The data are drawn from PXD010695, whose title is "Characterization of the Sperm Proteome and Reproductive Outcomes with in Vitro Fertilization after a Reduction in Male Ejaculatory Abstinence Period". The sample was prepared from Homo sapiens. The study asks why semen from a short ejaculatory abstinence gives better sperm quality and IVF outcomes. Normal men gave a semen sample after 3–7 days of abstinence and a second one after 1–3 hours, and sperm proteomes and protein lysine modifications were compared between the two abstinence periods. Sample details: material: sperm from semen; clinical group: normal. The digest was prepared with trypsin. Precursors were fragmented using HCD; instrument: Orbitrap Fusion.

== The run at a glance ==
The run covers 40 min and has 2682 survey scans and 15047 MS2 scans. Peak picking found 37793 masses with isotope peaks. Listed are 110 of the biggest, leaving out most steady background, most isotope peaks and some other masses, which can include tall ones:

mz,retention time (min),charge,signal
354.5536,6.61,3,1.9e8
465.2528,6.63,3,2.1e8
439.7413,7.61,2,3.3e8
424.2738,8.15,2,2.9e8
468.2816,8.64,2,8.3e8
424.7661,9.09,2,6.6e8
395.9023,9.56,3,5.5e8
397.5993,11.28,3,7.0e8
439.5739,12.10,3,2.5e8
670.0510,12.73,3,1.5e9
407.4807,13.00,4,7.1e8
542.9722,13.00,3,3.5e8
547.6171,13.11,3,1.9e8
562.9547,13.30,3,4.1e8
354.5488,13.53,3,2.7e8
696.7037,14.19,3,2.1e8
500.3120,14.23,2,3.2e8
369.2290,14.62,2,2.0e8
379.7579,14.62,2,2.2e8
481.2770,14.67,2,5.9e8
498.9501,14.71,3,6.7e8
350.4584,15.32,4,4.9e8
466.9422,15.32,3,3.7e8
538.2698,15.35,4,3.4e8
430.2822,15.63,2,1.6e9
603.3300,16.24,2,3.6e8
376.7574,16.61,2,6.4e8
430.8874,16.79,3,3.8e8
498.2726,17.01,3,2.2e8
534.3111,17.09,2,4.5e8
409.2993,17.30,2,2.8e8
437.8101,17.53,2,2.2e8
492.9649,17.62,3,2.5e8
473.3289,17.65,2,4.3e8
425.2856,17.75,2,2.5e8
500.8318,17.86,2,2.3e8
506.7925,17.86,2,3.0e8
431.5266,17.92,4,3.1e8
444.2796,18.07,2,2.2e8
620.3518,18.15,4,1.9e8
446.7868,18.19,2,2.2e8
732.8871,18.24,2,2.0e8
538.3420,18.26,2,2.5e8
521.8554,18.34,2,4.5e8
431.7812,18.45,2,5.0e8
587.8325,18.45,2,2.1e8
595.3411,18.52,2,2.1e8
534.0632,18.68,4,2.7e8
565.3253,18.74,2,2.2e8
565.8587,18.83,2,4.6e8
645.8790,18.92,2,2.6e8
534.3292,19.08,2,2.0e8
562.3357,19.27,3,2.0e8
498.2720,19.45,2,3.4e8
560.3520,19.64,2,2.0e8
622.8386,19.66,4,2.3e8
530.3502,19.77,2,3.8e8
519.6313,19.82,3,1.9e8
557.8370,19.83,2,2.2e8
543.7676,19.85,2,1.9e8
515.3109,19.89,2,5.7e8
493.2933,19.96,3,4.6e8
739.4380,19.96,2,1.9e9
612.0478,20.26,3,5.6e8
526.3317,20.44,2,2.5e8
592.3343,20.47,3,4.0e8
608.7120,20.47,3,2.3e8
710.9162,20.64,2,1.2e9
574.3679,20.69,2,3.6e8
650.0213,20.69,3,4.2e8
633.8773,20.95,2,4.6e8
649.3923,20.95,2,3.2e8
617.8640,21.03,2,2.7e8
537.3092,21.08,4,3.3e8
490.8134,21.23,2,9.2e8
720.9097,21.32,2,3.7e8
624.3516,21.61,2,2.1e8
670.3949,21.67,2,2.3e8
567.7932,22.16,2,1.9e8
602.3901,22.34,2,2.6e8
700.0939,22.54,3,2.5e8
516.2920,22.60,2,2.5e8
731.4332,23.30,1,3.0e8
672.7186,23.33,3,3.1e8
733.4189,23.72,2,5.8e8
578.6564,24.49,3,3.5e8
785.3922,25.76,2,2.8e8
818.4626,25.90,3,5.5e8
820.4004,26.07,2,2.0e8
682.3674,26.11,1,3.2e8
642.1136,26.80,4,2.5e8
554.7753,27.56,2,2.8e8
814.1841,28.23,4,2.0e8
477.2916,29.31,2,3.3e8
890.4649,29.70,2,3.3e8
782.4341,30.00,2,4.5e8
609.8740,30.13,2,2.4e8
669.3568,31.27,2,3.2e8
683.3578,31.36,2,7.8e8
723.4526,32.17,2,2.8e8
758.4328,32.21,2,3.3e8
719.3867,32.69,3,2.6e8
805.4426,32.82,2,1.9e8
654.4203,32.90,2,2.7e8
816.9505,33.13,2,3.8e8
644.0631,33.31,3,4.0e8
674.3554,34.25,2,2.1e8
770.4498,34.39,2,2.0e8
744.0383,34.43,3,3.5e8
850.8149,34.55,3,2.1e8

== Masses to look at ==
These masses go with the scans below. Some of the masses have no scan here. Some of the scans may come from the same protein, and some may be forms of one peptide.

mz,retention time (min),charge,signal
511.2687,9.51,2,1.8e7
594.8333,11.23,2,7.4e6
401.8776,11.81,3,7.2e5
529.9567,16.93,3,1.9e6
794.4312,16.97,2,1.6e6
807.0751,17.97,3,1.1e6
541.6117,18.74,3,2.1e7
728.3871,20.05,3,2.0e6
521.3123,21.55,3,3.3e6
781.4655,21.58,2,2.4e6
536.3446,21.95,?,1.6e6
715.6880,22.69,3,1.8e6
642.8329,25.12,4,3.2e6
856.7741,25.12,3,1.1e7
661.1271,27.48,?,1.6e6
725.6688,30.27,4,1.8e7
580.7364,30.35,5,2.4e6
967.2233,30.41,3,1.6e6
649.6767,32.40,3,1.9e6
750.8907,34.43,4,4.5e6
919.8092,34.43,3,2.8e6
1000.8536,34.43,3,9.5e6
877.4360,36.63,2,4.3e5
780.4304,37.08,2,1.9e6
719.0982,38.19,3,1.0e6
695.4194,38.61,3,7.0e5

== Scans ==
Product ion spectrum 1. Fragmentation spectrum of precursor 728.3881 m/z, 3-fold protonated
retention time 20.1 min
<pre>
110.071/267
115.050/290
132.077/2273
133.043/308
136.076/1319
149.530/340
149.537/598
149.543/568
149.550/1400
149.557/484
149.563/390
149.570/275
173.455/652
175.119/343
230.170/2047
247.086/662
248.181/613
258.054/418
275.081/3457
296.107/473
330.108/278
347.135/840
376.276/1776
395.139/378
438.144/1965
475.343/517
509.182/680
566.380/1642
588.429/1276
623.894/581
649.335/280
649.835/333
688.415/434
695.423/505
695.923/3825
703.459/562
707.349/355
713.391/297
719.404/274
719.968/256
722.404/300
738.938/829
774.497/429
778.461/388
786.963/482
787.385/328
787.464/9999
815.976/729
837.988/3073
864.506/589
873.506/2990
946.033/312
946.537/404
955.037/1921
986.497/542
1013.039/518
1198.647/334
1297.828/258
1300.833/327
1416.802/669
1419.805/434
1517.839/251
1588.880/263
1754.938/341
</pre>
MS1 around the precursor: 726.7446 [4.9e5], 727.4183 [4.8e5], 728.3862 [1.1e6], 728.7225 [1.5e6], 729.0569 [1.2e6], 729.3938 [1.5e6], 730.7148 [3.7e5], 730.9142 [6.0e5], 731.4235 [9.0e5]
Fragment matches:
376.276,y1
475.343,y2
588.429,y3
703.459,y4
774.497,y5
566.380,y6²⁺
623.894,y7²⁺
688.415,y8²⁺
738.938,y9²⁺
787.464,y10²⁺
837.988,y11²⁺
873.506,y12²⁺
955.037,y13²⁺
275.081,b2
438.144,b3
509.182,b4
778.461,y10-H2O²⁺
864.506,y12-H2O²⁺
946.033,y13-H2O²⁺
258.054,b2-NH3
247.086,a2
395.139,internal C[Carbamidomethyl]YA
133.043,imm C(cam)
136.076,imm Y
230.170,cleaved tag
946.537,y13-H2O²⁺ 13C
Candidate: NC[Carbamidomethyl]YATPTEDK[TMT6plex]ADLVK[TMT6plex]
Confidence: 99%

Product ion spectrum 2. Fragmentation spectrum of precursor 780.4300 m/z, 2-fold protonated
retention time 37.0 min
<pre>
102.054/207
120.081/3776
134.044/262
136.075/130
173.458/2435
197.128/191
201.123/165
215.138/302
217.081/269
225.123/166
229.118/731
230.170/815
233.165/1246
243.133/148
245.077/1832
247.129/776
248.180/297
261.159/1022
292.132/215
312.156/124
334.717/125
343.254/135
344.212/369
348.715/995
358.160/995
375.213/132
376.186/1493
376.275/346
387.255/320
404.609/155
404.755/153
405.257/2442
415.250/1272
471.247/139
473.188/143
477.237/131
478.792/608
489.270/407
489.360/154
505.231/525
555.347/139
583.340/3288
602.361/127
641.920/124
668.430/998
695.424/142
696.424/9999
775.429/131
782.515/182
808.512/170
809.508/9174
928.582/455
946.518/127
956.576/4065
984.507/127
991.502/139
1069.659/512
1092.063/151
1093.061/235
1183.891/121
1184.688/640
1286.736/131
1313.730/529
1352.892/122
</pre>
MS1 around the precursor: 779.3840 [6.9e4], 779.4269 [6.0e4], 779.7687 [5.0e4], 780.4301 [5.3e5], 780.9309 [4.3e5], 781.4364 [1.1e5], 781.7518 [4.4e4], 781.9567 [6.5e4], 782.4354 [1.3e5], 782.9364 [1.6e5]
Fragment matches:
134.044,y1
247.129,y2
344.212,b1
415.250,b2
583.340,b4
696.424,b5
809.508,b6
956.576,b7
1069.659,b8
1184.688,b9
1313.730,b10
229.118,y2-H2O
358.160,y3-H2O
473.188,y4-H2O
387.255,a2
555.347,a4
668.430,a5
928.582,a7
215.138,internal EL-CO
217.081,internal DE-CO
225.123,internal EL-H2O
233.165,internal IF-CO
243.133,internal EL
245.077,internal DE
261.159,internal IF
376.186,internal FID
471.247,internal IDEL
489.270,internal IFID
505.231,internal FIDE
102.054,imm E
120.081,imm F
230.170,cleaved tag
Candidate: [TMT6plex]-NAPAIIFIDELD
Confidence: 95%
Alternative assignments: [TMT6plex]-NAPAIIFIDEID [5%]
These differ only by I and L, which have the same mass.

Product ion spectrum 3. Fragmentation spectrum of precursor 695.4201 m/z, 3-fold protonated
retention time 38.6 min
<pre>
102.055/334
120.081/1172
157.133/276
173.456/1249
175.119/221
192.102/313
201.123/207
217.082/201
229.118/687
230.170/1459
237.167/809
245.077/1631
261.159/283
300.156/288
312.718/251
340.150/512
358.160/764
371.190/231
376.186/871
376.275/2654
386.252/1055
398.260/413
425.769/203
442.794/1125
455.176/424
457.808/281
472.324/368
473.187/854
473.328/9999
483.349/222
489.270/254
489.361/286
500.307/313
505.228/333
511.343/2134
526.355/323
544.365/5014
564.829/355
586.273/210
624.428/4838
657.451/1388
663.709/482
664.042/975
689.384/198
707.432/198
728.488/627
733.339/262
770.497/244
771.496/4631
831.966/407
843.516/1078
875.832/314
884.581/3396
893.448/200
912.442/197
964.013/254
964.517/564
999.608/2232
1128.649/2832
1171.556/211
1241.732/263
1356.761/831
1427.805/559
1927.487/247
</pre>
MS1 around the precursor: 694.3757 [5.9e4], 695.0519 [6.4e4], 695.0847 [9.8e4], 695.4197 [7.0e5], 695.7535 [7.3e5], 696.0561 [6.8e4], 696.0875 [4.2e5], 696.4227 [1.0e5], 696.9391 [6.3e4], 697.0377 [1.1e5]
Fragment matches:
376.275,y1
473.328,y2
237.167,y2²⁺
544.365,y3
657.451,y4
728.488,y5
843.516,y6
398.260,b2
511.343,b3
624.428,b4
771.496,b5
884.581,b6
999.608,b7
1128.649,b8
1241.732,b9
1356.761,b10
1427.805,b11
526.355,y3-H2O
483.349,a3
201.123,internal ID-CO
217.082,internal DE-CO
229.118,internal ID
245.077,internal DE
261.159,internal IF
300.156,internal LDA
340.150,internal IDE-H2O
358.160,internal IDE
371.190,internal DAIA
376.186,internal FID
473.187,internal DELD
489.270,internal IFID
505.228,internal FIDE
102.055,imm E
120.081,imm F
230.170,cleaved tag
Candidate: [TMT6plex]-PAIIFIDELDAIAPK[TMT6plex]
Confidence: 99%

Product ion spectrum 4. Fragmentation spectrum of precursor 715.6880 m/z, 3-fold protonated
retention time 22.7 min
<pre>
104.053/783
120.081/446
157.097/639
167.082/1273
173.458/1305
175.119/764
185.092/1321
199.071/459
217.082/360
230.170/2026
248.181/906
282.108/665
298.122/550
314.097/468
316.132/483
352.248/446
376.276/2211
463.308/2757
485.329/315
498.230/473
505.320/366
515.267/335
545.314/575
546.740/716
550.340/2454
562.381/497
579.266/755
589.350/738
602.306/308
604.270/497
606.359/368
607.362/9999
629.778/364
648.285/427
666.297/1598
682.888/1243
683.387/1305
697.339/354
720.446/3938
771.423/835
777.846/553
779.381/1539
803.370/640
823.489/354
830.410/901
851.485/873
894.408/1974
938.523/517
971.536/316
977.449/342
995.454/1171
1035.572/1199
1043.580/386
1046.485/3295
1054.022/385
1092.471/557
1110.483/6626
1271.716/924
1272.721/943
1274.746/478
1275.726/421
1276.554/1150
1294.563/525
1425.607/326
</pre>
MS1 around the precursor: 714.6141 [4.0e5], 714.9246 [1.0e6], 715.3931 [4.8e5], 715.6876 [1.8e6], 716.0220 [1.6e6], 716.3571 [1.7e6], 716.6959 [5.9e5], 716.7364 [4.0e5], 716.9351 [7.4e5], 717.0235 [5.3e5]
Fragment matches:
376.276,y1
463.308,y2
550.340,y3
607.362,y4
720.446,y5
851.485,y6
938.523,y7
1035.572,y8
579.266,b3
666.297,b4
779.381,b5
894.408,b6
995.454,b7
1110.483,b8
1294.563,b10
1425.607,b11
589.350,y4-H2O
515.267,b3-CH4SO
648.285,b4-H2O
830.410,b6-CH4SO
977.449,b7-H2O
1046.485,b8-CH4SO
1092.471,b8-H2O
1276.554,b10-H2O
157.097,internal PS-CO
167.082,internal PS-H2O
185.092,internal PS
199.071,internal DT-H2O
217.082,internal DT
298.122,internal PSM-H2O
316.132,internal PSM
104.053,imm M
230.170,cleaved tag
Candidate: [TMT6plex]-M[Oxidation]SDSLDTDPSMLGSSK[TMT6plex]
Confidence: 99%

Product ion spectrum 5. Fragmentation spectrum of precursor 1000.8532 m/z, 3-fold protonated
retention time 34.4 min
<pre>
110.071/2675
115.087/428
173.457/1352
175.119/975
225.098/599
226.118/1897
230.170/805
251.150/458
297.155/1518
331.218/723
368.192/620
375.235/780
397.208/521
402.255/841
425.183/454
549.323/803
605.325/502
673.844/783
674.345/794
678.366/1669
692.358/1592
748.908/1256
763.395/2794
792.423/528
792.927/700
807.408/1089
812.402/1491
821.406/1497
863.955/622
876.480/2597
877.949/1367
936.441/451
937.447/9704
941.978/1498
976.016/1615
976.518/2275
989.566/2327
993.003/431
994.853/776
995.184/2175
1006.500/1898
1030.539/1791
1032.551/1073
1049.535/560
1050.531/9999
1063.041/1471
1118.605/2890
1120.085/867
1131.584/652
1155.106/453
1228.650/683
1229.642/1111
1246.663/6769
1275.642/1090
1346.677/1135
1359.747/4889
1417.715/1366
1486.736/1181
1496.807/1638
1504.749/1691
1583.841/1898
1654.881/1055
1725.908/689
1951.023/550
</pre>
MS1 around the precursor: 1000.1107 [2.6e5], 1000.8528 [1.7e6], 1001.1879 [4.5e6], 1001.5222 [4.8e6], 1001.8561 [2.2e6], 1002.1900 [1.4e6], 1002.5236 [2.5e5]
Fragment matches:
175.119,y1
375.235,y3
605.325,y5
692.358,y6
763.395,y7
876.480,y8
989.566,y9
1118.605,y10
1246.663,y11
1359.747,y12
1496.807,y13
748.908,y13²⁺
1583.841,y14
792.423,y14²⁺
1654.881,y15
1725.908,y16
1951.023,y18
976.016,y18²⁺
1032.551,y19²⁺
331.218,b1
402.255,b2
549.323,b3
678.366,b4
937.447,b7
1050.531,b8
1275.642,b10
1346.677,b11
1417.715,b12
1504.749,b13
821.406,b14²⁺
877.949,b15²⁺
941.978,b16²⁺
1006.500,b17²⁺
1063.041,b18²⁺
1155.106,b20²⁺
674.345,y6-H2O
1228.650,y11-H2O
1229.642,y11-NH3
1486.736,b13-H2O
812.402,b14-H2O²⁺
994.853,precursor-H2O³⁺
995.184,precursor-NH3³⁺
225.098,internal SH
226.118,internal PQ
251.150,internal HL
297.155,internal PQA
368.192,internal PQAA
110.071,imm H
230.170,cleaved tag
792.927,y14²⁺ 13C
976.518,y18²⁺ 13C
Candidate: [TMT6plex]-TAFESGDLPQAASHLQELLASTESIR
Confidence: 99%

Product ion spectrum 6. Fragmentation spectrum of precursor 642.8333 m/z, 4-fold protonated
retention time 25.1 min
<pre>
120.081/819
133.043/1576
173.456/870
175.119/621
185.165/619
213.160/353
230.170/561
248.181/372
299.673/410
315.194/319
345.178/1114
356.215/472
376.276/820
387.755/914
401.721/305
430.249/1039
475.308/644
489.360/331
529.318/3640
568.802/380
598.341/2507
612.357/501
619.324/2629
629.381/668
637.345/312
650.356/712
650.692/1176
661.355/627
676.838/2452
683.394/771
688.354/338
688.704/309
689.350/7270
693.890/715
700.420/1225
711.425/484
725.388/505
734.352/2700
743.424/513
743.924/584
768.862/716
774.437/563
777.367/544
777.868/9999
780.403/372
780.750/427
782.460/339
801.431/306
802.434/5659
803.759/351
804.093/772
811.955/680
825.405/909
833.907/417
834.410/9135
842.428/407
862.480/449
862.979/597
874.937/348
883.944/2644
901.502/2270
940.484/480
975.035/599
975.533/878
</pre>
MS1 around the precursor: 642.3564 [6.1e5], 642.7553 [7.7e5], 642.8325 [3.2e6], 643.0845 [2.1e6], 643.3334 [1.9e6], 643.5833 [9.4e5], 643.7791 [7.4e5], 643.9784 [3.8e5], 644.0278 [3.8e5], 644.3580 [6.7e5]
Fragment matches:
175.119,y1
387.755,y4²⁺
568.802,y7²⁺
619.324,y8²⁺
676.838,y9²⁺
734.352,y10²⁺
777.868,y11²⁺
834.410,y12²⁺
883.944,y13²⁺
940.484,y14²⁺
430.249,b2
529.318,b3
689.350,b4
802.434,b5
901.502,b6
768.862,y11-H2O²⁺
825.405,y12-H2O²⁺
874.937,y13-H2O²⁺
661.355,a4
774.437,a5
185.165,internal IV-CO
213.160,internal IV
133.043,imm C(cam)
230.170,cleaved tag
Candidate: [TMT6plex]-EAVC[Carbamidomethyl]IVLSDDTC[Carbamidomethyl]SDEK[TMT6plex]IR
Confidence: 99%

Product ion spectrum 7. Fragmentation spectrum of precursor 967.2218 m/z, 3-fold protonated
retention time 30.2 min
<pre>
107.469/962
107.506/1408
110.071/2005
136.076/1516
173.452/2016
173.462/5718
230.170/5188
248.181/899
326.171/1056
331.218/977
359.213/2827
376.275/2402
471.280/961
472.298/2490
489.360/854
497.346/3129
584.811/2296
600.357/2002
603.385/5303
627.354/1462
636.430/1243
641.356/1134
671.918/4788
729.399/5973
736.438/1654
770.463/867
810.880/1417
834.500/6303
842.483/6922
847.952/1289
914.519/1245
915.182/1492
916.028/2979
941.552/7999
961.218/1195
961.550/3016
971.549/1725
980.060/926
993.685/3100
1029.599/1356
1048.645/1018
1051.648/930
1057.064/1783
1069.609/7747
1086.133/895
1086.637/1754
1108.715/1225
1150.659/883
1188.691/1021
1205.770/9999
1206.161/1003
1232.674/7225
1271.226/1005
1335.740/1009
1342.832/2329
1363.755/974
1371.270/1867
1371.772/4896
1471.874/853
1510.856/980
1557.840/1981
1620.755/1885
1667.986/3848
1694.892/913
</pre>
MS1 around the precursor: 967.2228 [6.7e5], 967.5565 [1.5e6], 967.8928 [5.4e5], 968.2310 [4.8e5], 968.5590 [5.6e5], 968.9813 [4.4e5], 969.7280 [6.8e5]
Fragment matches:
376.275,y1
489.360,y2
636.430,y3
993.685,y4
497.346,y4²⁺
1108.715,y5
1205.770,y6
603.385,y6²⁺
1342.832,y7
671.918,y7²⁺
1471.874,y8
736.438,y8²⁺
1667.986,y10
834.500,y10²⁺
916.028,y11²⁺
980.060,y12²⁺
1029.599,y13²⁺
1086.133,y14²⁺
1150.659,y15²⁺
1271.226,y17²⁺
359.213,b1
472.298,b2
600.357,b3
729.399,b4
842.483,b5
941.552,b6
1069.609,b7
1232.674,b8
1557.840,b11
1694.892,b12
847.952,b12²⁺
1206.161,b16²⁺
971.549,y12-NH3²⁺
331.218,a1
961.218,precursor-H2O³⁺
961.550,precursor-NH3³⁺
326.171,internal PVE
110.071,imm H
136.076,imm Y
230.170,cleaved tag
1086.637,y14²⁺ 13C
Candidate: [TMT6plex]-ELQELVQYPVEHPDK[TMT6plex]FLK[TMT6plex]
Confidence: 99%

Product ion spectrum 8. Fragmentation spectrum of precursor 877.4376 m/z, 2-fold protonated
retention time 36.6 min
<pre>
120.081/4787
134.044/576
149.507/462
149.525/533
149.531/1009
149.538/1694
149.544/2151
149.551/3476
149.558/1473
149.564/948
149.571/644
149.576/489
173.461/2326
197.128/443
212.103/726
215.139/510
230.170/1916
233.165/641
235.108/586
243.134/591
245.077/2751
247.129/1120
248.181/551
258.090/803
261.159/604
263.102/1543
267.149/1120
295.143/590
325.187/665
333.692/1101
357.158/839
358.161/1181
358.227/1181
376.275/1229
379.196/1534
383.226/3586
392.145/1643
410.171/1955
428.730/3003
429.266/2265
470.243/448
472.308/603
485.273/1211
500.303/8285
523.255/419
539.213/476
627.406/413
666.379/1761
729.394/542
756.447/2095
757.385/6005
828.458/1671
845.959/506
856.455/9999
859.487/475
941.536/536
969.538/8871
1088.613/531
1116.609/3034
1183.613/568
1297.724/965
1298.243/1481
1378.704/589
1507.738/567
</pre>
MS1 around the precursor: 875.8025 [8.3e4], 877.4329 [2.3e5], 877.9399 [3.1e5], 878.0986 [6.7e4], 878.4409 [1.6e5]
Fragment matches:
134.044,y1
247.129,y2
358.227,b1
429.266,b2
500.303,b3
757.385,b5
856.455,b6
969.538,b7
1116.609,b8
1378.704,b10
1507.738,b11
358.161,y3-H2O
472.308,a3
729.394,a5
828.458,a6
1088.613,a8
215.139,internal EL-CO
233.165,internal LF-CO
235.108,internal FD-CO
243.134,internal EL
245.077,internal DE
258.090,internal PC[Carbamidomethyl]
261.159,internal LF
263.102,internal FD
267.149,internal FF-CO
295.143,internal FF
357.158,internal PC[Carbamidomethyl]V
392.145,internal FDE
410.171,internal FFD
470.243,internal PC[Carbamidomethyl]VL
523.255,internal LFFD
539.213,internal FFDE
120.081,imm F
230.170,cleaved tag
Candidate: [TMT6plex]-QAAPC[Carbamidomethyl]VLFFDELD
Confidence: 99%

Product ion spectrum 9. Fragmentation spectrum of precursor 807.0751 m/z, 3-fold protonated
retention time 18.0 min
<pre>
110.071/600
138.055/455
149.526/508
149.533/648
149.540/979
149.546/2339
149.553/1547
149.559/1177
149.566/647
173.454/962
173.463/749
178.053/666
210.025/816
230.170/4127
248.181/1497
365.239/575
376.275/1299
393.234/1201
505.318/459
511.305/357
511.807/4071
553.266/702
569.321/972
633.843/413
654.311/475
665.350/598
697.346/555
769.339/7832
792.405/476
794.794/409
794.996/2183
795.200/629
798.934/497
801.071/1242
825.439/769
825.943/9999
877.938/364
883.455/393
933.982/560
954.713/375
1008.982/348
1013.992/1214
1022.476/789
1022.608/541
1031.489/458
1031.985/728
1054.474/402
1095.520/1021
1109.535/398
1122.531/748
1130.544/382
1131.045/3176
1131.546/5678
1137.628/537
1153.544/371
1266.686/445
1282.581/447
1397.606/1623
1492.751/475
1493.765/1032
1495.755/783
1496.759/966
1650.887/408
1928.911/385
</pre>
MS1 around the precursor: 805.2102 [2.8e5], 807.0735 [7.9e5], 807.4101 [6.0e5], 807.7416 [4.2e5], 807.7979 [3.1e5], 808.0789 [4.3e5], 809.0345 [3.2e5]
Fragment matches:
376.275,y1
505.318,y2
665.350,y3
1022.608,y4
511.807,y4²⁺
1137.628,y5
569.321,y5²⁺
1266.686,y6
633.843,y6²⁺
1650.887,y10
825.943,y10²⁺
883.455,y11²⁺
933.982,y12²⁺
1013.992,y13²⁺
393.234,b1
553.266,b2
654.311,b3
769.339,b4
1054.474,b7
1153.544,b8
1282.581,b9
1397.606,b10
877.938,b11²⁺
1022.476,b13²⁺
365.239,a1
801.071,precursor-H2O³⁺
230.170,cleaved tag
Candidate: [TMT6plex]-YC[Carbamidomethyl]TDPSTVEDK[TMT6plex]C[Carbamidomethyl]EK[TMT6plex]
Confidence: 99%

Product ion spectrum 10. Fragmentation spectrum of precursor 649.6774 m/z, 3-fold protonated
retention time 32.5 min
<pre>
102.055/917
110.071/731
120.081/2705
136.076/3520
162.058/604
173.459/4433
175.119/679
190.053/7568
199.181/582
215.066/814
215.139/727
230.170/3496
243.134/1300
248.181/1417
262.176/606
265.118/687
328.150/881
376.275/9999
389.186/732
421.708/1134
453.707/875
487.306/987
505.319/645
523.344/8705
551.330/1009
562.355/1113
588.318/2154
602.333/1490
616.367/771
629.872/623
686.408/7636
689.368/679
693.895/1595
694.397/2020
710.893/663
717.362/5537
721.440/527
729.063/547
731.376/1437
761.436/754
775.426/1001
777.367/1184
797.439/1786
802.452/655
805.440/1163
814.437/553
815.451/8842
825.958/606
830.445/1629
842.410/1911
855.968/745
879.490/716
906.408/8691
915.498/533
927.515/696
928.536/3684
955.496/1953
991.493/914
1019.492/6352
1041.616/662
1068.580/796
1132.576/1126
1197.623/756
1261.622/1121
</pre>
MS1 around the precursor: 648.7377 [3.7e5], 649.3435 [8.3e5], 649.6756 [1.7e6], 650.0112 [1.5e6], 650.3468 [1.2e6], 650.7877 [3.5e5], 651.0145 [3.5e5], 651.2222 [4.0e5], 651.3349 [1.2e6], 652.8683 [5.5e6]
Fragment matches:
376.275,y1
523.344,y2
262.176,y2²⁺
686.408,y3
815.451,y4
928.536,y5
1041.616,y6
879.490,y10²⁺
190.053,b1
777.367,b4
389.186,b4²⁺
906.408,b5
453.707,b5²⁺
1019.492,b6
1132.576,b7
1261.622,b8
797.439,y4-H2O
842.410,b5-CH4SO
955.496,b6-CH4SO
1068.580,b7-CH4SO
1197.623,b8-CH4SO
162.058,a1
991.493,a6
215.139,internal EL-CO
243.134,internal EL
487.306,internal K[TMT6plex]E
588.318,internal DDK[TMT6plex]
602.333,internal DK[TMT6plex]E
717.362,internal DDK[TMT6plex]E
102.055,imm E
120.081,imm F
136.076,imm Y
230.170,cleaved tag
Candidate: [Acetyl]-M[Oxidation]DDK[TMT6plex]ELIEYFK[TMT6plex]
Confidence: 99%

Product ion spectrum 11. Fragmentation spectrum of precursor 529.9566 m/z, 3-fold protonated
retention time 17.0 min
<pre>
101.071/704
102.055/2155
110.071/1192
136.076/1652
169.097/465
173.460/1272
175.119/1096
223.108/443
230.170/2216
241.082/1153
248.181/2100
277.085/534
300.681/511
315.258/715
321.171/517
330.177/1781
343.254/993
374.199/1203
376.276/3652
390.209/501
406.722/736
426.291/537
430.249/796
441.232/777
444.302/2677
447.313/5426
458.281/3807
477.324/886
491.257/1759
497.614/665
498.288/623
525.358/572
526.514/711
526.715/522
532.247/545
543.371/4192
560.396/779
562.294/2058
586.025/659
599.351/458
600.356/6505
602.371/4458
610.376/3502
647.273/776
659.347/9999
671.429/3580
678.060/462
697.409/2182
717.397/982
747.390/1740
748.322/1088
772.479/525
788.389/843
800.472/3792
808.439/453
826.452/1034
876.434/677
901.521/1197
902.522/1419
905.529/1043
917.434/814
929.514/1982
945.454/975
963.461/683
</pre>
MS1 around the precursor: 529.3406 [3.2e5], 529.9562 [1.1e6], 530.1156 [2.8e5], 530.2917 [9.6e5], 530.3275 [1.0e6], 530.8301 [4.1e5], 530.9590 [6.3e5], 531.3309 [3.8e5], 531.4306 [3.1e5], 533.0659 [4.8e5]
Fragment matches:
175.119,y1
390.209,y3
491.257,y4
562.294,y5
659.347,y6
330.177,y6²⁺
788.389,y7
917.434,y8
343.254,b1
444.302,b2
543.371,b3
671.429,b4
800.472,b5
929.514,b6
321.171,y6-H2O²⁺
426.291,b2-H2O
525.358,b3-H2O
315.258,a1
772.479,a5
901.521,a6
101.071,imm Q
102.055,imm E
230.170,cleaved tag
Candidate: [TMT6plex]-LTVQEEPATTNR
Confidence: 99%

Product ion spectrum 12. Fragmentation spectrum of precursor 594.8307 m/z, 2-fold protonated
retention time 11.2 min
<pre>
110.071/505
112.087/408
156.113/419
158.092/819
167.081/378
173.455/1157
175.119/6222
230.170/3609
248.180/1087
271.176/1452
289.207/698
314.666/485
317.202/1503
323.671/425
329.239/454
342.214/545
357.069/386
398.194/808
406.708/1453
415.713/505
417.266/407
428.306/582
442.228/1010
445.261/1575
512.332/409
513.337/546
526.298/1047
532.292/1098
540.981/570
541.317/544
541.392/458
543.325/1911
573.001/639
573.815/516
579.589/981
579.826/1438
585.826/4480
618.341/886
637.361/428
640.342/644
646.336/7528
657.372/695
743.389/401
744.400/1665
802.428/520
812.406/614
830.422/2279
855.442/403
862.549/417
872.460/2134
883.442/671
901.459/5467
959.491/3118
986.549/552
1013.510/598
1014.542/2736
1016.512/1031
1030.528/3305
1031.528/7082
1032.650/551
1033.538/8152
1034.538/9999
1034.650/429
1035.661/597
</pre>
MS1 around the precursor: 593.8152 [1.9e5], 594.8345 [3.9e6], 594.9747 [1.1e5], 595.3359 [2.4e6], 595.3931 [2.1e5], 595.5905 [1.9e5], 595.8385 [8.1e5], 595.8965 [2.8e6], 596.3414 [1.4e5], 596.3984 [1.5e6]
Fragment matches:
175.119,y1
543.325,y5
657.372,y6
744.400,y7
872.460,y8
317.202,b1
445.261,b2
532.292,b3
646.336,b4
743.389,b5
830.422,b6
901.459,b7
1014.542,b8
158.092,y1-NH3
271.176,y2-NH3
342.214,y3-NH3
526.298,y5-NH3
640.342,y6-NH3
812.406,b6-H2O
883.442,b7-H2O
289.207,a1
417.266,a2
618.341,a4
802.428,a6
986.549,a8
585.826,precursor-H2O²⁺
112.087,imm R-NH3
230.170,cleaved tag
Candidate: [TMT6plex]-SQSNPSALR
Confidence: 99%

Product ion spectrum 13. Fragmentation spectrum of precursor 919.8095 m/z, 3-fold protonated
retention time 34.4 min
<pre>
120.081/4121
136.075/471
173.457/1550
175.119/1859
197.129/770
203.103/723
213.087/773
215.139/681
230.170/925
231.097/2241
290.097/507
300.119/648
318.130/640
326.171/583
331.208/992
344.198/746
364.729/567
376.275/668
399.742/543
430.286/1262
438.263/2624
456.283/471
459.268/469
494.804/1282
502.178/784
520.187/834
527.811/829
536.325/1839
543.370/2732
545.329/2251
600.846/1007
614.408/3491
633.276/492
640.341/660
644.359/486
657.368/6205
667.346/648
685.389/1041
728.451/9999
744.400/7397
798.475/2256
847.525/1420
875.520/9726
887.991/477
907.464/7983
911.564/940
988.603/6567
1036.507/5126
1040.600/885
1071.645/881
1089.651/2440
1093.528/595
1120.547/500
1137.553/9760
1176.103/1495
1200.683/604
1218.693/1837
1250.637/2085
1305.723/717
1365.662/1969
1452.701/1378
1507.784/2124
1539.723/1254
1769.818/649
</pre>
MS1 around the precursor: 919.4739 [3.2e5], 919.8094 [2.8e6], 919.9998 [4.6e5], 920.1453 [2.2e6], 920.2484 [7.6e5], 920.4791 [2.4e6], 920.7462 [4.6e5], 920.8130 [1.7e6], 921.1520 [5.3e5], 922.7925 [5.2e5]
Fragment matches:
175.119,y1
331.208,y3
459.268,y4
657.368,y6
744.400,y7
907.464,y8
1036.507,y9
1137.553,y10
1250.637,y11
1365.662,y12
1452.701,y13
1539.723,y14
1769.818,y16
430.286,b2
543.370,b3
614.408,b4
728.451,b5
875.520,b6
988.603,b7
1089.651,b8
1218.693,b9
1305.723,b10
1507.784,b12
640.341,y6-NH3
1071.645,b8-H2O
1200.683,b9-H2O
847.525,a6
197.129,internal LT-H2O
203.103,internal TE-CO
213.087,internal TE-H2O
215.139,internal LT
231.097,internal TE
290.097,internal SSD
300.119,internal TES-H2O
318.130,internal TES
120.081,imm F
136.075,imm Y
230.170,cleaved tag
Candidate: [TMT6plex]-TVLANFLTESSDITEYSPTQGVR
Confidence: 99%
Further peaks fit a co-eluting peptide: [TMT6plex]-VC[Carbamidomethyl]PVLIELTAPDSNDDVK[TMT6plex]TEAVAIMC[Carbamidomethyl]K[TMT6plex], charge 4, m/z 919.75; its peaks: y1 376.275, y3 667.346, b4 685.389, b5 798.475, b6 911.564, b7 1040.600

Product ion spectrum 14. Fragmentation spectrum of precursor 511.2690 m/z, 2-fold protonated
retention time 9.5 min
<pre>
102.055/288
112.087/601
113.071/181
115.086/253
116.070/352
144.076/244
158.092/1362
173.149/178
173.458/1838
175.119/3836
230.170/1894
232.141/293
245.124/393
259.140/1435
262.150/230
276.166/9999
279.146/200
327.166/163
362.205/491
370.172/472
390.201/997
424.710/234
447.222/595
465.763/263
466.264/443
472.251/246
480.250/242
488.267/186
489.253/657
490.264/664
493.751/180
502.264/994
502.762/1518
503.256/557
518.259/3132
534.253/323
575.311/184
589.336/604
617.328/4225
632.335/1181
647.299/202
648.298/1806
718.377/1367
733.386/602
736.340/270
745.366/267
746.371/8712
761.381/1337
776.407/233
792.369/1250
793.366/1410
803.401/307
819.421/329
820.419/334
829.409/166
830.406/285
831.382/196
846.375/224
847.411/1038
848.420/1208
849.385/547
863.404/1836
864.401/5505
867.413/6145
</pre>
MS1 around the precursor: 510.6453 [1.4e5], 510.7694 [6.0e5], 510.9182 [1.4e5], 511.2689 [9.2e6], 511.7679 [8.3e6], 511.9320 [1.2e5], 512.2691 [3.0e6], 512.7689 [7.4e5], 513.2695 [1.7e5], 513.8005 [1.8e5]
Fragment matches:
175.119,y1
276.166,y2
575.311,y5
632.335,y6
390.201,b1
447.222,b2
518.259,b3
617.328,b4
746.371,b5
847.411,b6
158.092,y1-NH3
259.140,y2-NH3
829.409,b6-H2O
362.205,a1
490.264,a3
589.336,a4
718.377,a5
819.421,a6
502.264,precursor-H2O²⁺
102.055,imm E
112.087,imm R-NH3
230.170,cleaved tag
820.419,a6 13C
Candidate: [TMT6plex]-C[Carbamidomethyl]GAVETR
Confidence: 99%
Further peaks fit a co-eluting peptide: [TMT6plex]-GSC[Carbamidomethyl]NLSR, charge 2, m/z 511.77; its peaks: y2 262.150, b3 534.253, b4 648.298, y6 736.340, b5 761.381

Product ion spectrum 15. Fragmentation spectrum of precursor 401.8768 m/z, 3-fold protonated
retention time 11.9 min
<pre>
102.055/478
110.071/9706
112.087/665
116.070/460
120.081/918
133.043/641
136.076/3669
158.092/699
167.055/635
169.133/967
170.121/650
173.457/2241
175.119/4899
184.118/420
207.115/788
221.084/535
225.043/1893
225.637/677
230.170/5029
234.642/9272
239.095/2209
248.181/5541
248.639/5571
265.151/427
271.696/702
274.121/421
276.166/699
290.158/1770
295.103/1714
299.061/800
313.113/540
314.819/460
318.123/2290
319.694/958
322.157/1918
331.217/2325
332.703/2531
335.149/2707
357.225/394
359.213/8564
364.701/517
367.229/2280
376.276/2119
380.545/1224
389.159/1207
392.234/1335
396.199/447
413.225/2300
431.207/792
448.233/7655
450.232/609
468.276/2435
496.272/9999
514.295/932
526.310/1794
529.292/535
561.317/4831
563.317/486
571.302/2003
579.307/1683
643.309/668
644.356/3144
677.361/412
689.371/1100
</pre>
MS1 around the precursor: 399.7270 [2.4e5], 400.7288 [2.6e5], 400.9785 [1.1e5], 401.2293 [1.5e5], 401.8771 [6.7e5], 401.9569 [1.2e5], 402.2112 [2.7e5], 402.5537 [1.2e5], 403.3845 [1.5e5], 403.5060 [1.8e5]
Fragment matches:
175.119,y1
335.149,y2
448.233,y3
561.317,y4
359.213,b1
496.272,b2
248.639,b2²⁺
643.309,b3
322.157,b3²⁺
158.092,y1-NH3
318.123,y2-NH3
431.207,y3-NH3
644.356,y5-CH4SO
579.307,b3-CH4SO
331.217,a1
468.276,a2
380.545,precursor-CH4SO³⁺
396.199,precursor-NH3³⁺
274.121,internal LC[Carbamidomethyl]
102.055,imm E
110.071,imm H
112.087,imm R-NH3
133.043,imm C(cam)
230.170,cleaved tag
Candidate: [TMT6plex]-EHM[Oxidation]ILC[Carbamidomethyl]R
Confidence: 99%

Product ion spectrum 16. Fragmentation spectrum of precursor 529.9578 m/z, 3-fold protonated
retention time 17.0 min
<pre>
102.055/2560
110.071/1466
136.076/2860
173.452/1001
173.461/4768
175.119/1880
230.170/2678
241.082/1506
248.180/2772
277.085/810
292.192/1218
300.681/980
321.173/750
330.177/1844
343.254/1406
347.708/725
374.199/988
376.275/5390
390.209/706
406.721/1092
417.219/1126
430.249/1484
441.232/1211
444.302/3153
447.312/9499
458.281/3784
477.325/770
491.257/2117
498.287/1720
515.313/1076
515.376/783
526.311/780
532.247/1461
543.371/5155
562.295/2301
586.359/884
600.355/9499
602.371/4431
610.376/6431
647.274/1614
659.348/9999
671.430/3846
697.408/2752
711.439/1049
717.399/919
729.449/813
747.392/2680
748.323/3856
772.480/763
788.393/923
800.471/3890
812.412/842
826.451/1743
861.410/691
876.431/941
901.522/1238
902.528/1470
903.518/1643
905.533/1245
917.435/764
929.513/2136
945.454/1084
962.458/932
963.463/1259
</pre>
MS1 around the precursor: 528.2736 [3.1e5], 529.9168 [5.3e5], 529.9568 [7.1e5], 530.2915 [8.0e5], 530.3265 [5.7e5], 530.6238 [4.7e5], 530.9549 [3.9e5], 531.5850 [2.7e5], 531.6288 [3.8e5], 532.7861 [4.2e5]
The same precursor as scan 11 and at about the same time. The peaks in common include scan 11's y1, y3, y4, y5, y6, y6²⁺, y7 and y8.
Fragment matches:
175.119,y1
390.209,y3
491.257,y4
562.295,y5
659.348,y6
330.177,y6²⁺
788.393,y7
917.435,y8
343.254,b1
444.302,b2
543.371,b3
671.430,b4
800.471,b5
929.513,b6
321.173,y6-H2O²⁺
515.376,a3
772.480,a5
901.522,a6
102.055,imm E
230.170,cleaved tag
Candidate: [TMT6plex]-LTVQEEPATTNR
Confidence: 99%

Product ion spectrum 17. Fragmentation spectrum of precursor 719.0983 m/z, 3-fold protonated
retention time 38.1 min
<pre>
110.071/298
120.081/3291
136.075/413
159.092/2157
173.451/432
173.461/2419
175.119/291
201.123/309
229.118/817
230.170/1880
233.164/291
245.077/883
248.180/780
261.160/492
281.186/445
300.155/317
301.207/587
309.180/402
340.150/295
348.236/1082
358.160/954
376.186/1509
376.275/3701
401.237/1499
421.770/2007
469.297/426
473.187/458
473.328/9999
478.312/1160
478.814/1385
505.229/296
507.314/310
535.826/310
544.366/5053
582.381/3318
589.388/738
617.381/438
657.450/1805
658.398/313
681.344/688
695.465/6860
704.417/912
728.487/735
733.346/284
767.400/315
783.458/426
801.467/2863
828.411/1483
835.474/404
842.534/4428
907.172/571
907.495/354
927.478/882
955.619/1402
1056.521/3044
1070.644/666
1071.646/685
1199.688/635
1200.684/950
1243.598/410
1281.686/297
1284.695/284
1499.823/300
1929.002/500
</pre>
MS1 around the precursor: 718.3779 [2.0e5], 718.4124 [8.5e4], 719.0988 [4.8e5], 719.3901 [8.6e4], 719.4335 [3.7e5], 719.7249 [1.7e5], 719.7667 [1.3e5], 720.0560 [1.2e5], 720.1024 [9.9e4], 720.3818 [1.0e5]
Against scan 3, the neutral mass is about 71.03 Da heavier. The peaks in common include that scan's y1, y2, y3, y4 and y5. Shifted by that mass: scan 3's b2 to 469.297 (b3 here), b3 to 582.381 (b4 here), b4 to 695.465 (b5 here), b5 to 842.534 (b6 here), b6 to 955.619 (b7 here).
Fragment matches:
376.275,y1
473.328,y2
544.366,y3
657.450,y4
728.487,y5
301.207,b1
469.297,b3
582.381,b4
695.465,b5
842.534,b6
955.619,b7
1070.644,b8
1199.688,b9
201.123,internal ID-CO
229.118,internal ID
233.164,internal IF-CO
245.077,internal DE
261.160,internal IF
300.155,internal LDA
340.150,internal IDE-H2O
358.160,internal IDE
376.186,internal FID
473.187,internal DELD
505.229,internal FIDE
120.081,imm F
230.170,cleaved tag
1071.646,b8 13C
Candidate: [TMT6plex]-APAIIFIDELDAIAPK[TMT6plex]
Confidence: 99%

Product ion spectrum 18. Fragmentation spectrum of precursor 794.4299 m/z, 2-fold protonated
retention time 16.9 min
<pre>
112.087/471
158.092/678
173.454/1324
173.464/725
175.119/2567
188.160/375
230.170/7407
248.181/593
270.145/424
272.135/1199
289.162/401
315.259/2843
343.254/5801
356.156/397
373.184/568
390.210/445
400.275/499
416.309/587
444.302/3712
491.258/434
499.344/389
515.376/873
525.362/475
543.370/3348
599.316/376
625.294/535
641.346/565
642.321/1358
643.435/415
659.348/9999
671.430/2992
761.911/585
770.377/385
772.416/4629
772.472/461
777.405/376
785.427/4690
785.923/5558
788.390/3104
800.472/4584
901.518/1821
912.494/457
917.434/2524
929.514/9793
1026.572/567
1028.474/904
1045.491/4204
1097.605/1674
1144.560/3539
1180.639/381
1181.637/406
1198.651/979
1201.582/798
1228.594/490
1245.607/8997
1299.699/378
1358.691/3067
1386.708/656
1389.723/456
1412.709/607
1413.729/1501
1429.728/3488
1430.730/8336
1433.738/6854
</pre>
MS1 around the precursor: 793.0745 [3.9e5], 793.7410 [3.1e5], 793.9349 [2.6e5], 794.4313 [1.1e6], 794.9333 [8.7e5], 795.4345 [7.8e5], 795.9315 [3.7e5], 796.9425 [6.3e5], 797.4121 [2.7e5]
The same neutral mass as scan 11, in a different charge state and at about the same time. The peaks in common include scan 11's b5, b6, y1, y3, y4, y6, y7 and y8.
Fragment matches:
175.119,y1
289.162,y2
390.210,y3
491.258,y4
659.348,y6
788.390,y7
917.434,y8
1045.491,y9
1144.560,y10
1245.607,y11
343.254,b1
444.302,b2
543.370,b3
671.430,b4
800.472,b5
929.514,b6
1026.572,b7
1097.605,b8
1198.651,b9
1299.699,b10
158.092,y1-NH3
272.135,y2-NH3
373.184,y3-NH3
642.321,y6-NH3
770.377,y7-H2O
1028.474,y9-NH3
525.362,b3-H2O
912.494,b6-NH3
1180.639,b9-H2O
315.259,a1
416.309,a2
515.376,a3
643.435,a4
772.472,a5
901.518,a6
785.427,precursor-H2O²⁺
785.923,precursor-NH3²⁺
270.145,internal PAT
112.087,imm R-NH3
230.170,cleaved tag
1181.637,b9-H2O 13C
Candidate: [TMT6plex]-LTVQEEPATTNR
Confidence: 99%

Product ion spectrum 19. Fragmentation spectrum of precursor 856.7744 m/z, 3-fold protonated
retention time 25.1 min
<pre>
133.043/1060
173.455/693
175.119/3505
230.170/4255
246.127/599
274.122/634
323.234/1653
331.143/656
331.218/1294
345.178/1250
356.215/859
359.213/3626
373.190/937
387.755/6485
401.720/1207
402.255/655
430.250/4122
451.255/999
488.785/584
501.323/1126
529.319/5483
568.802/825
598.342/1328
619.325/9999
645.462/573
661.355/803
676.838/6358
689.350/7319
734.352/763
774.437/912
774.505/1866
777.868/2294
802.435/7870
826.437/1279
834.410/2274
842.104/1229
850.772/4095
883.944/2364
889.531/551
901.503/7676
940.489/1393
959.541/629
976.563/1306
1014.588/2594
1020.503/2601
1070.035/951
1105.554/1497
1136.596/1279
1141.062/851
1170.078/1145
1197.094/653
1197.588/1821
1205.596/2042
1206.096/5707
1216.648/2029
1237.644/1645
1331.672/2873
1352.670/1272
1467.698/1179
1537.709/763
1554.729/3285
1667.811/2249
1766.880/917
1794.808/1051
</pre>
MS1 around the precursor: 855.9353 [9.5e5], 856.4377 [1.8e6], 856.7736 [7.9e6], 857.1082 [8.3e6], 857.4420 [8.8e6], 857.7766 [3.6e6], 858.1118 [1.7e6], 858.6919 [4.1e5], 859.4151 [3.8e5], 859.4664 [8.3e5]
Same neutral mass as scan 6, at another charge and at about the same time. Recurring here: scan 6's y7²⁺, y8²⁺, y9²⁺, y10²⁺, y11²⁺, y12²⁺, y13²⁺ and y14²⁺.
Fragment matches:
175.119,y1
645.462,y3
323.234,y3²⁺
774.505,y4
387.755,y4²⁺
889.531,y5
976.563,y6
488.785,y6²⁺
1136.596,y7
568.802,y7²⁺
1237.644,y8
619.325,y8²⁺
1352.670,y9
676.838,y9²⁺
1467.698,y10
734.352,y10²⁺
1554.729,y11
777.868,y11²⁺
1667.811,y12
834.410,y12²⁺
1766.880,y13
883.944,y13²⁺
940.489,y14²⁺
1020.503,y15²⁺
1070.035,y16²⁺
1105.554,y17²⁺
359.213,b1
430.250,b2
529.319,b3
689.350,b4
802.435,b5
901.503,b6
1014.588,b7
1216.648,b9
1331.672,b10
1794.808,b14
1141.062,b16²⁺
959.541,y6-NH3
1537.709,y11-NH3
331.218,a1
402.255,a2
501.323,a3
661.355,a4
774.437,a5
850.772,precursor-H2O³⁺
246.127,internal C[Carbamidomethyl]I-CO
274.122,internal C[Carbamidomethyl]I
331.143,internal AVC[Carbamidomethyl]
373.190,internal VC[Carbamidomethyl]I
133.043,imm C(cam)
230.170,cleaved tag
Candidate: [TMT6plex]-EAVC[Carbamidomethyl]IVLSDDTC[Carbamidomethyl]SDEK[TMT6plex]IR
Confidence: 99%

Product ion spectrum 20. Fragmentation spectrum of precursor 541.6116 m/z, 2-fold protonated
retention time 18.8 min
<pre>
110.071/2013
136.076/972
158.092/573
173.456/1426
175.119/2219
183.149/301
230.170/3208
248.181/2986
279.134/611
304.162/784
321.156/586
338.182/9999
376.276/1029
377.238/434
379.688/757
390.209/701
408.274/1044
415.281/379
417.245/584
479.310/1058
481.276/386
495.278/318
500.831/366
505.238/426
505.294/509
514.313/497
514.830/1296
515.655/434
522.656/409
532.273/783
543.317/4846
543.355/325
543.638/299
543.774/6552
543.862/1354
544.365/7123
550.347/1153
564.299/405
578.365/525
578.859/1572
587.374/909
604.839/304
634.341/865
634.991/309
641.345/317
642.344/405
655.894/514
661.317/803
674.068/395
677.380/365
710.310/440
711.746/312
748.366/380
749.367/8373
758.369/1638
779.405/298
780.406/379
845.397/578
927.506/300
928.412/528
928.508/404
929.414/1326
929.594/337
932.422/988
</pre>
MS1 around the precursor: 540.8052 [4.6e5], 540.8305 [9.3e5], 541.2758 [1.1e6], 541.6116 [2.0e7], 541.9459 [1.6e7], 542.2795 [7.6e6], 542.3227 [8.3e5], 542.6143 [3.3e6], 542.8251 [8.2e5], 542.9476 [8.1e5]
Fragment matches: no ion series assigned
Candidate: no confident match

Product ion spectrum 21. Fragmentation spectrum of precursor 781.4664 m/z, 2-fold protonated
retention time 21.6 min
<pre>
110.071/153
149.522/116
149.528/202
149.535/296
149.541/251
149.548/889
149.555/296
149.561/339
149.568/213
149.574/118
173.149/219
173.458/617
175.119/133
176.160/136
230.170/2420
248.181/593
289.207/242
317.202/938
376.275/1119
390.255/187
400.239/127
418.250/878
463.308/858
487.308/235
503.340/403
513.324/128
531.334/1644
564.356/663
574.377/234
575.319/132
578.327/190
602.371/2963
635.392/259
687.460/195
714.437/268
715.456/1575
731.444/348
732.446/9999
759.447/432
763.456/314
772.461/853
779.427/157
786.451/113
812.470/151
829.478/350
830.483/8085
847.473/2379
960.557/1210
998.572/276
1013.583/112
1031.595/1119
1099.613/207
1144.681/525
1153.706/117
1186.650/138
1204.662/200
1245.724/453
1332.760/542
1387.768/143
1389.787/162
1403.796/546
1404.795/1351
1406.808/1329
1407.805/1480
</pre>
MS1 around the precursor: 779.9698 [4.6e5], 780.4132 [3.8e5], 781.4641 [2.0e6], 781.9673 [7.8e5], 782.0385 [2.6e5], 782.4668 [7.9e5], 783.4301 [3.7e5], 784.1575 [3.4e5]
Fragment matches:
376.275,y1
463.308,y2
564.356,y3
635.392,y4
732.446,y5
847.473,y6
960.557,y7
1031.595,y8
1144.681,y9
1245.724,y10
317.202,b1
418.250,b2
531.334,b3
602.371,b4
715.456,b5
830.483,b6
998.572,b8
1099.613,b9
1186.650,b10
714.437,y5-H2O
1013.583,y8-H2O
400.239,b2-H2O
513.324,b3-H2O
812.470,b6-H2O
289.207,a1
390.255,a2
503.340,a3
574.377,a4
687.460,a5
772.461,precursor-H2O²⁺
230.170,cleaved tag
Candidate: [TMT6plex]-STLAIDPATSK[TMT6plex]
Confidence: 99%

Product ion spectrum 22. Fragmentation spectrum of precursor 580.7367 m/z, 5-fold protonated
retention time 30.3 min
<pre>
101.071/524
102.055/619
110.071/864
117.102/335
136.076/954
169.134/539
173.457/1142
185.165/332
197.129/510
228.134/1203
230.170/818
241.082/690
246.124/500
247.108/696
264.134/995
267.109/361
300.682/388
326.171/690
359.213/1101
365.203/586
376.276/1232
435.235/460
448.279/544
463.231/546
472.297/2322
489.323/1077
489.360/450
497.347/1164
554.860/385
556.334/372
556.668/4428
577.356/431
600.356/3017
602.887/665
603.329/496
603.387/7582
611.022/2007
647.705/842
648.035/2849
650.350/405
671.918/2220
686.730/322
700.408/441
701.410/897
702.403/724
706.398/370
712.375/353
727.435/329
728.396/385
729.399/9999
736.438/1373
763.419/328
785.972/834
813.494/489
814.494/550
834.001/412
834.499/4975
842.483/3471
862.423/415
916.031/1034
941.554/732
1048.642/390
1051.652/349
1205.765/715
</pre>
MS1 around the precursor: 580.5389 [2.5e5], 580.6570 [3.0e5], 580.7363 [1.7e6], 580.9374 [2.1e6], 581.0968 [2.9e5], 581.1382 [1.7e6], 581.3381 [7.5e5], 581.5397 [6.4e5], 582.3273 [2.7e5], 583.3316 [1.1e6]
The same neutral mass as scan 7, at another charge and at about the same time. Shared peaks include that scan's y2, y4²⁺, y6, y6²⁺, y7²⁺, y8²⁺, y10²⁺ and y11²⁺.
Fragment matches:
376.276,y1
489.360,y2
497.347,y4²⁺
554.860,y5²⁺
1205.765,y6
603.387,y6²⁺
671.918,y7²⁺
448.279,y7³⁺
736.438,y8²⁺
785.972,y9²⁺
834.499,y10²⁺
556.668,y10³⁺
916.031,y11²⁺
611.022,y11³⁺
686.730,y13³⁺
359.213,b1
472.297,b2
600.356,b3
729.399,b4
842.483,b5
941.554,b6
727.435,y8-H2O²⁺
712.375,b4-NH3
814.494,a5
169.134,internal PV-CO
197.129,internal PV
228.134,internal VQ
267.109,internal EH
326.171,internal PVE
463.231,internal PVEH
101.071,imm Q
102.055,imm E
110.071,imm H
136.076,imm Y
230.170,cleaved tag
Candidate: [TMT6plex]-ELQELVQYPVEHPDK[TMT6plex]FLK[TMT6plex]
Confidence: 99%

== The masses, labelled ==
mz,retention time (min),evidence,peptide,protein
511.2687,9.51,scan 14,[TMT6plex]-C[Carbamidomethyl]GAVETR,IRGC
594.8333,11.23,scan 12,[TMT6plex]-SQSNPSALR,VCP
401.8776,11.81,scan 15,[TMT6plex]-EHM[Oxidation]ILC[Carbamidomethyl]R,GSTCD
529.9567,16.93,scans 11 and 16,[TMT6plex]-LTVQEEPATTNR,GSTCD
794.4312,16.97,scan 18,[TMT6plex]-LTVQEEPATTNR,GSTCD
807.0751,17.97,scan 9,[TMT6plex]-YC[Carbamidomethyl]TDPSTVEDK[TMT6plex]C[Carbamidomethyl]EK[TMT6plex],GP2
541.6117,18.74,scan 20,unassigned,-
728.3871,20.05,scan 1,NC[Carbamidomethyl]YATPTEDK[TMT6plex]ADLVK[TMT6plex],GP2 (or a close relative)
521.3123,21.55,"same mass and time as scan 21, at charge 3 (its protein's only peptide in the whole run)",[TMT6plex]-STLAIDPATSK[TMT6plex],SPEF2 (rests on one peptide)
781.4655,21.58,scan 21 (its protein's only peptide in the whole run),[TMT6plex]-STLAIDPATSK[TMT6plex],SPEF2 (rests on one peptide)
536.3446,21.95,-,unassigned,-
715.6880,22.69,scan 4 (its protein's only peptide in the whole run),[TMT6plex]-M[Oxidation]SDSLDTDPSMLGSSK[TMT6plex],RAB3B (rests on one peptide)
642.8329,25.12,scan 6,[TMT6plex]-EAVC[Carbamidomethyl]IVLSDDTC[Carbamidomethyl]SDEK[TMT6plex]IR,VCP
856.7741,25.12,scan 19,[TMT6plex]-EAVC[Carbamidomethyl]IVLSDDTC[Carbamidomethyl]SDEK[TMT6plex]IR,VCP
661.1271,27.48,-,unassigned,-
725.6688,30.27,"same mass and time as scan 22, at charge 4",[TMT6plex]-ELQELVQYPVEHPDK[TMT6plex]FLK[TMT6plex],VCP
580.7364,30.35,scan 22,[TMT6plex]-ELQELVQYPVEHPDK[TMT6plex]FLK[TMT6plex],VCP
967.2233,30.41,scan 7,[TMT6plex]-ELQELVQYPVEHPDK[TMT6plex]FLK[TMT6plex],VCP
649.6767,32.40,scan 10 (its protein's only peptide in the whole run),[Acetyl]-M[Oxidation]DDK[TMT6plex]ELIEYFK[TMT6plex],EIF2B1 (rests on one peptide)
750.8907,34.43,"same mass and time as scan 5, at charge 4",[TMT6plex]-TAFESGDLPQAASHLQELLASTESIR,IRGC
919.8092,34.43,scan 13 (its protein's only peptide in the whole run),[TMT6plex]-TVLANFLTESSDITEYSPTQGVR,IFT22 (rests on one peptide)
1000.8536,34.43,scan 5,[TMT6plex]-TAFESGDLPQAASHLQELLASTESIR,IRGC
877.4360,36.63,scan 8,[TMT6plex]-QAAPC[Carbamidomethyl]VLFFDELD,VCP
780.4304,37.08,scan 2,[TMT6plex]-NAPAIIFIDELD,VCP (or a close relative)
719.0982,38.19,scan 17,[TMT6plex]-APAIIFIDELDAIAPK[TMT6plex],VCP
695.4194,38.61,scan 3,[TMT6plex]-PAIIFIDELDAIAPK[TMT6plex],VCP

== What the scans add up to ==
- Scans 1 and 9: 2 peptides of Isoform Alpha of Pancreatic secretory granule membrane major glycoprotein GP2 (GP2, P55259-3). These scans cover residues 176-189 and 397-411 of its 534 residues. 1 of the peptides could also come from a close relative.
- Scans 2, 3, 6, 7, 8, 12, 17, 19 and 22: 7 peptides of Transitional endoplasmic reticulum ATPase (VCP, P55072). These scans cover residues 66-83, 296-312, 457-465, 488-505 and 568-580 of its 806 residues. 1 of the peptides could also come from a close relative.
- Scans 5 and 14: 2 peptides of Interferon-inducible GTPase 5 (IRGC, Q6NXR0). These scans cover residues 29-54 and 145-151 of its 463 residues.
- Scans 11, 15, 16 and 18: 2 peptides of Glutathione S-transferase C-terminal domain-containing protein (GSTCD, Q8NEC7). These scans cover residues 246-257 and 566-572 of its 633 residues.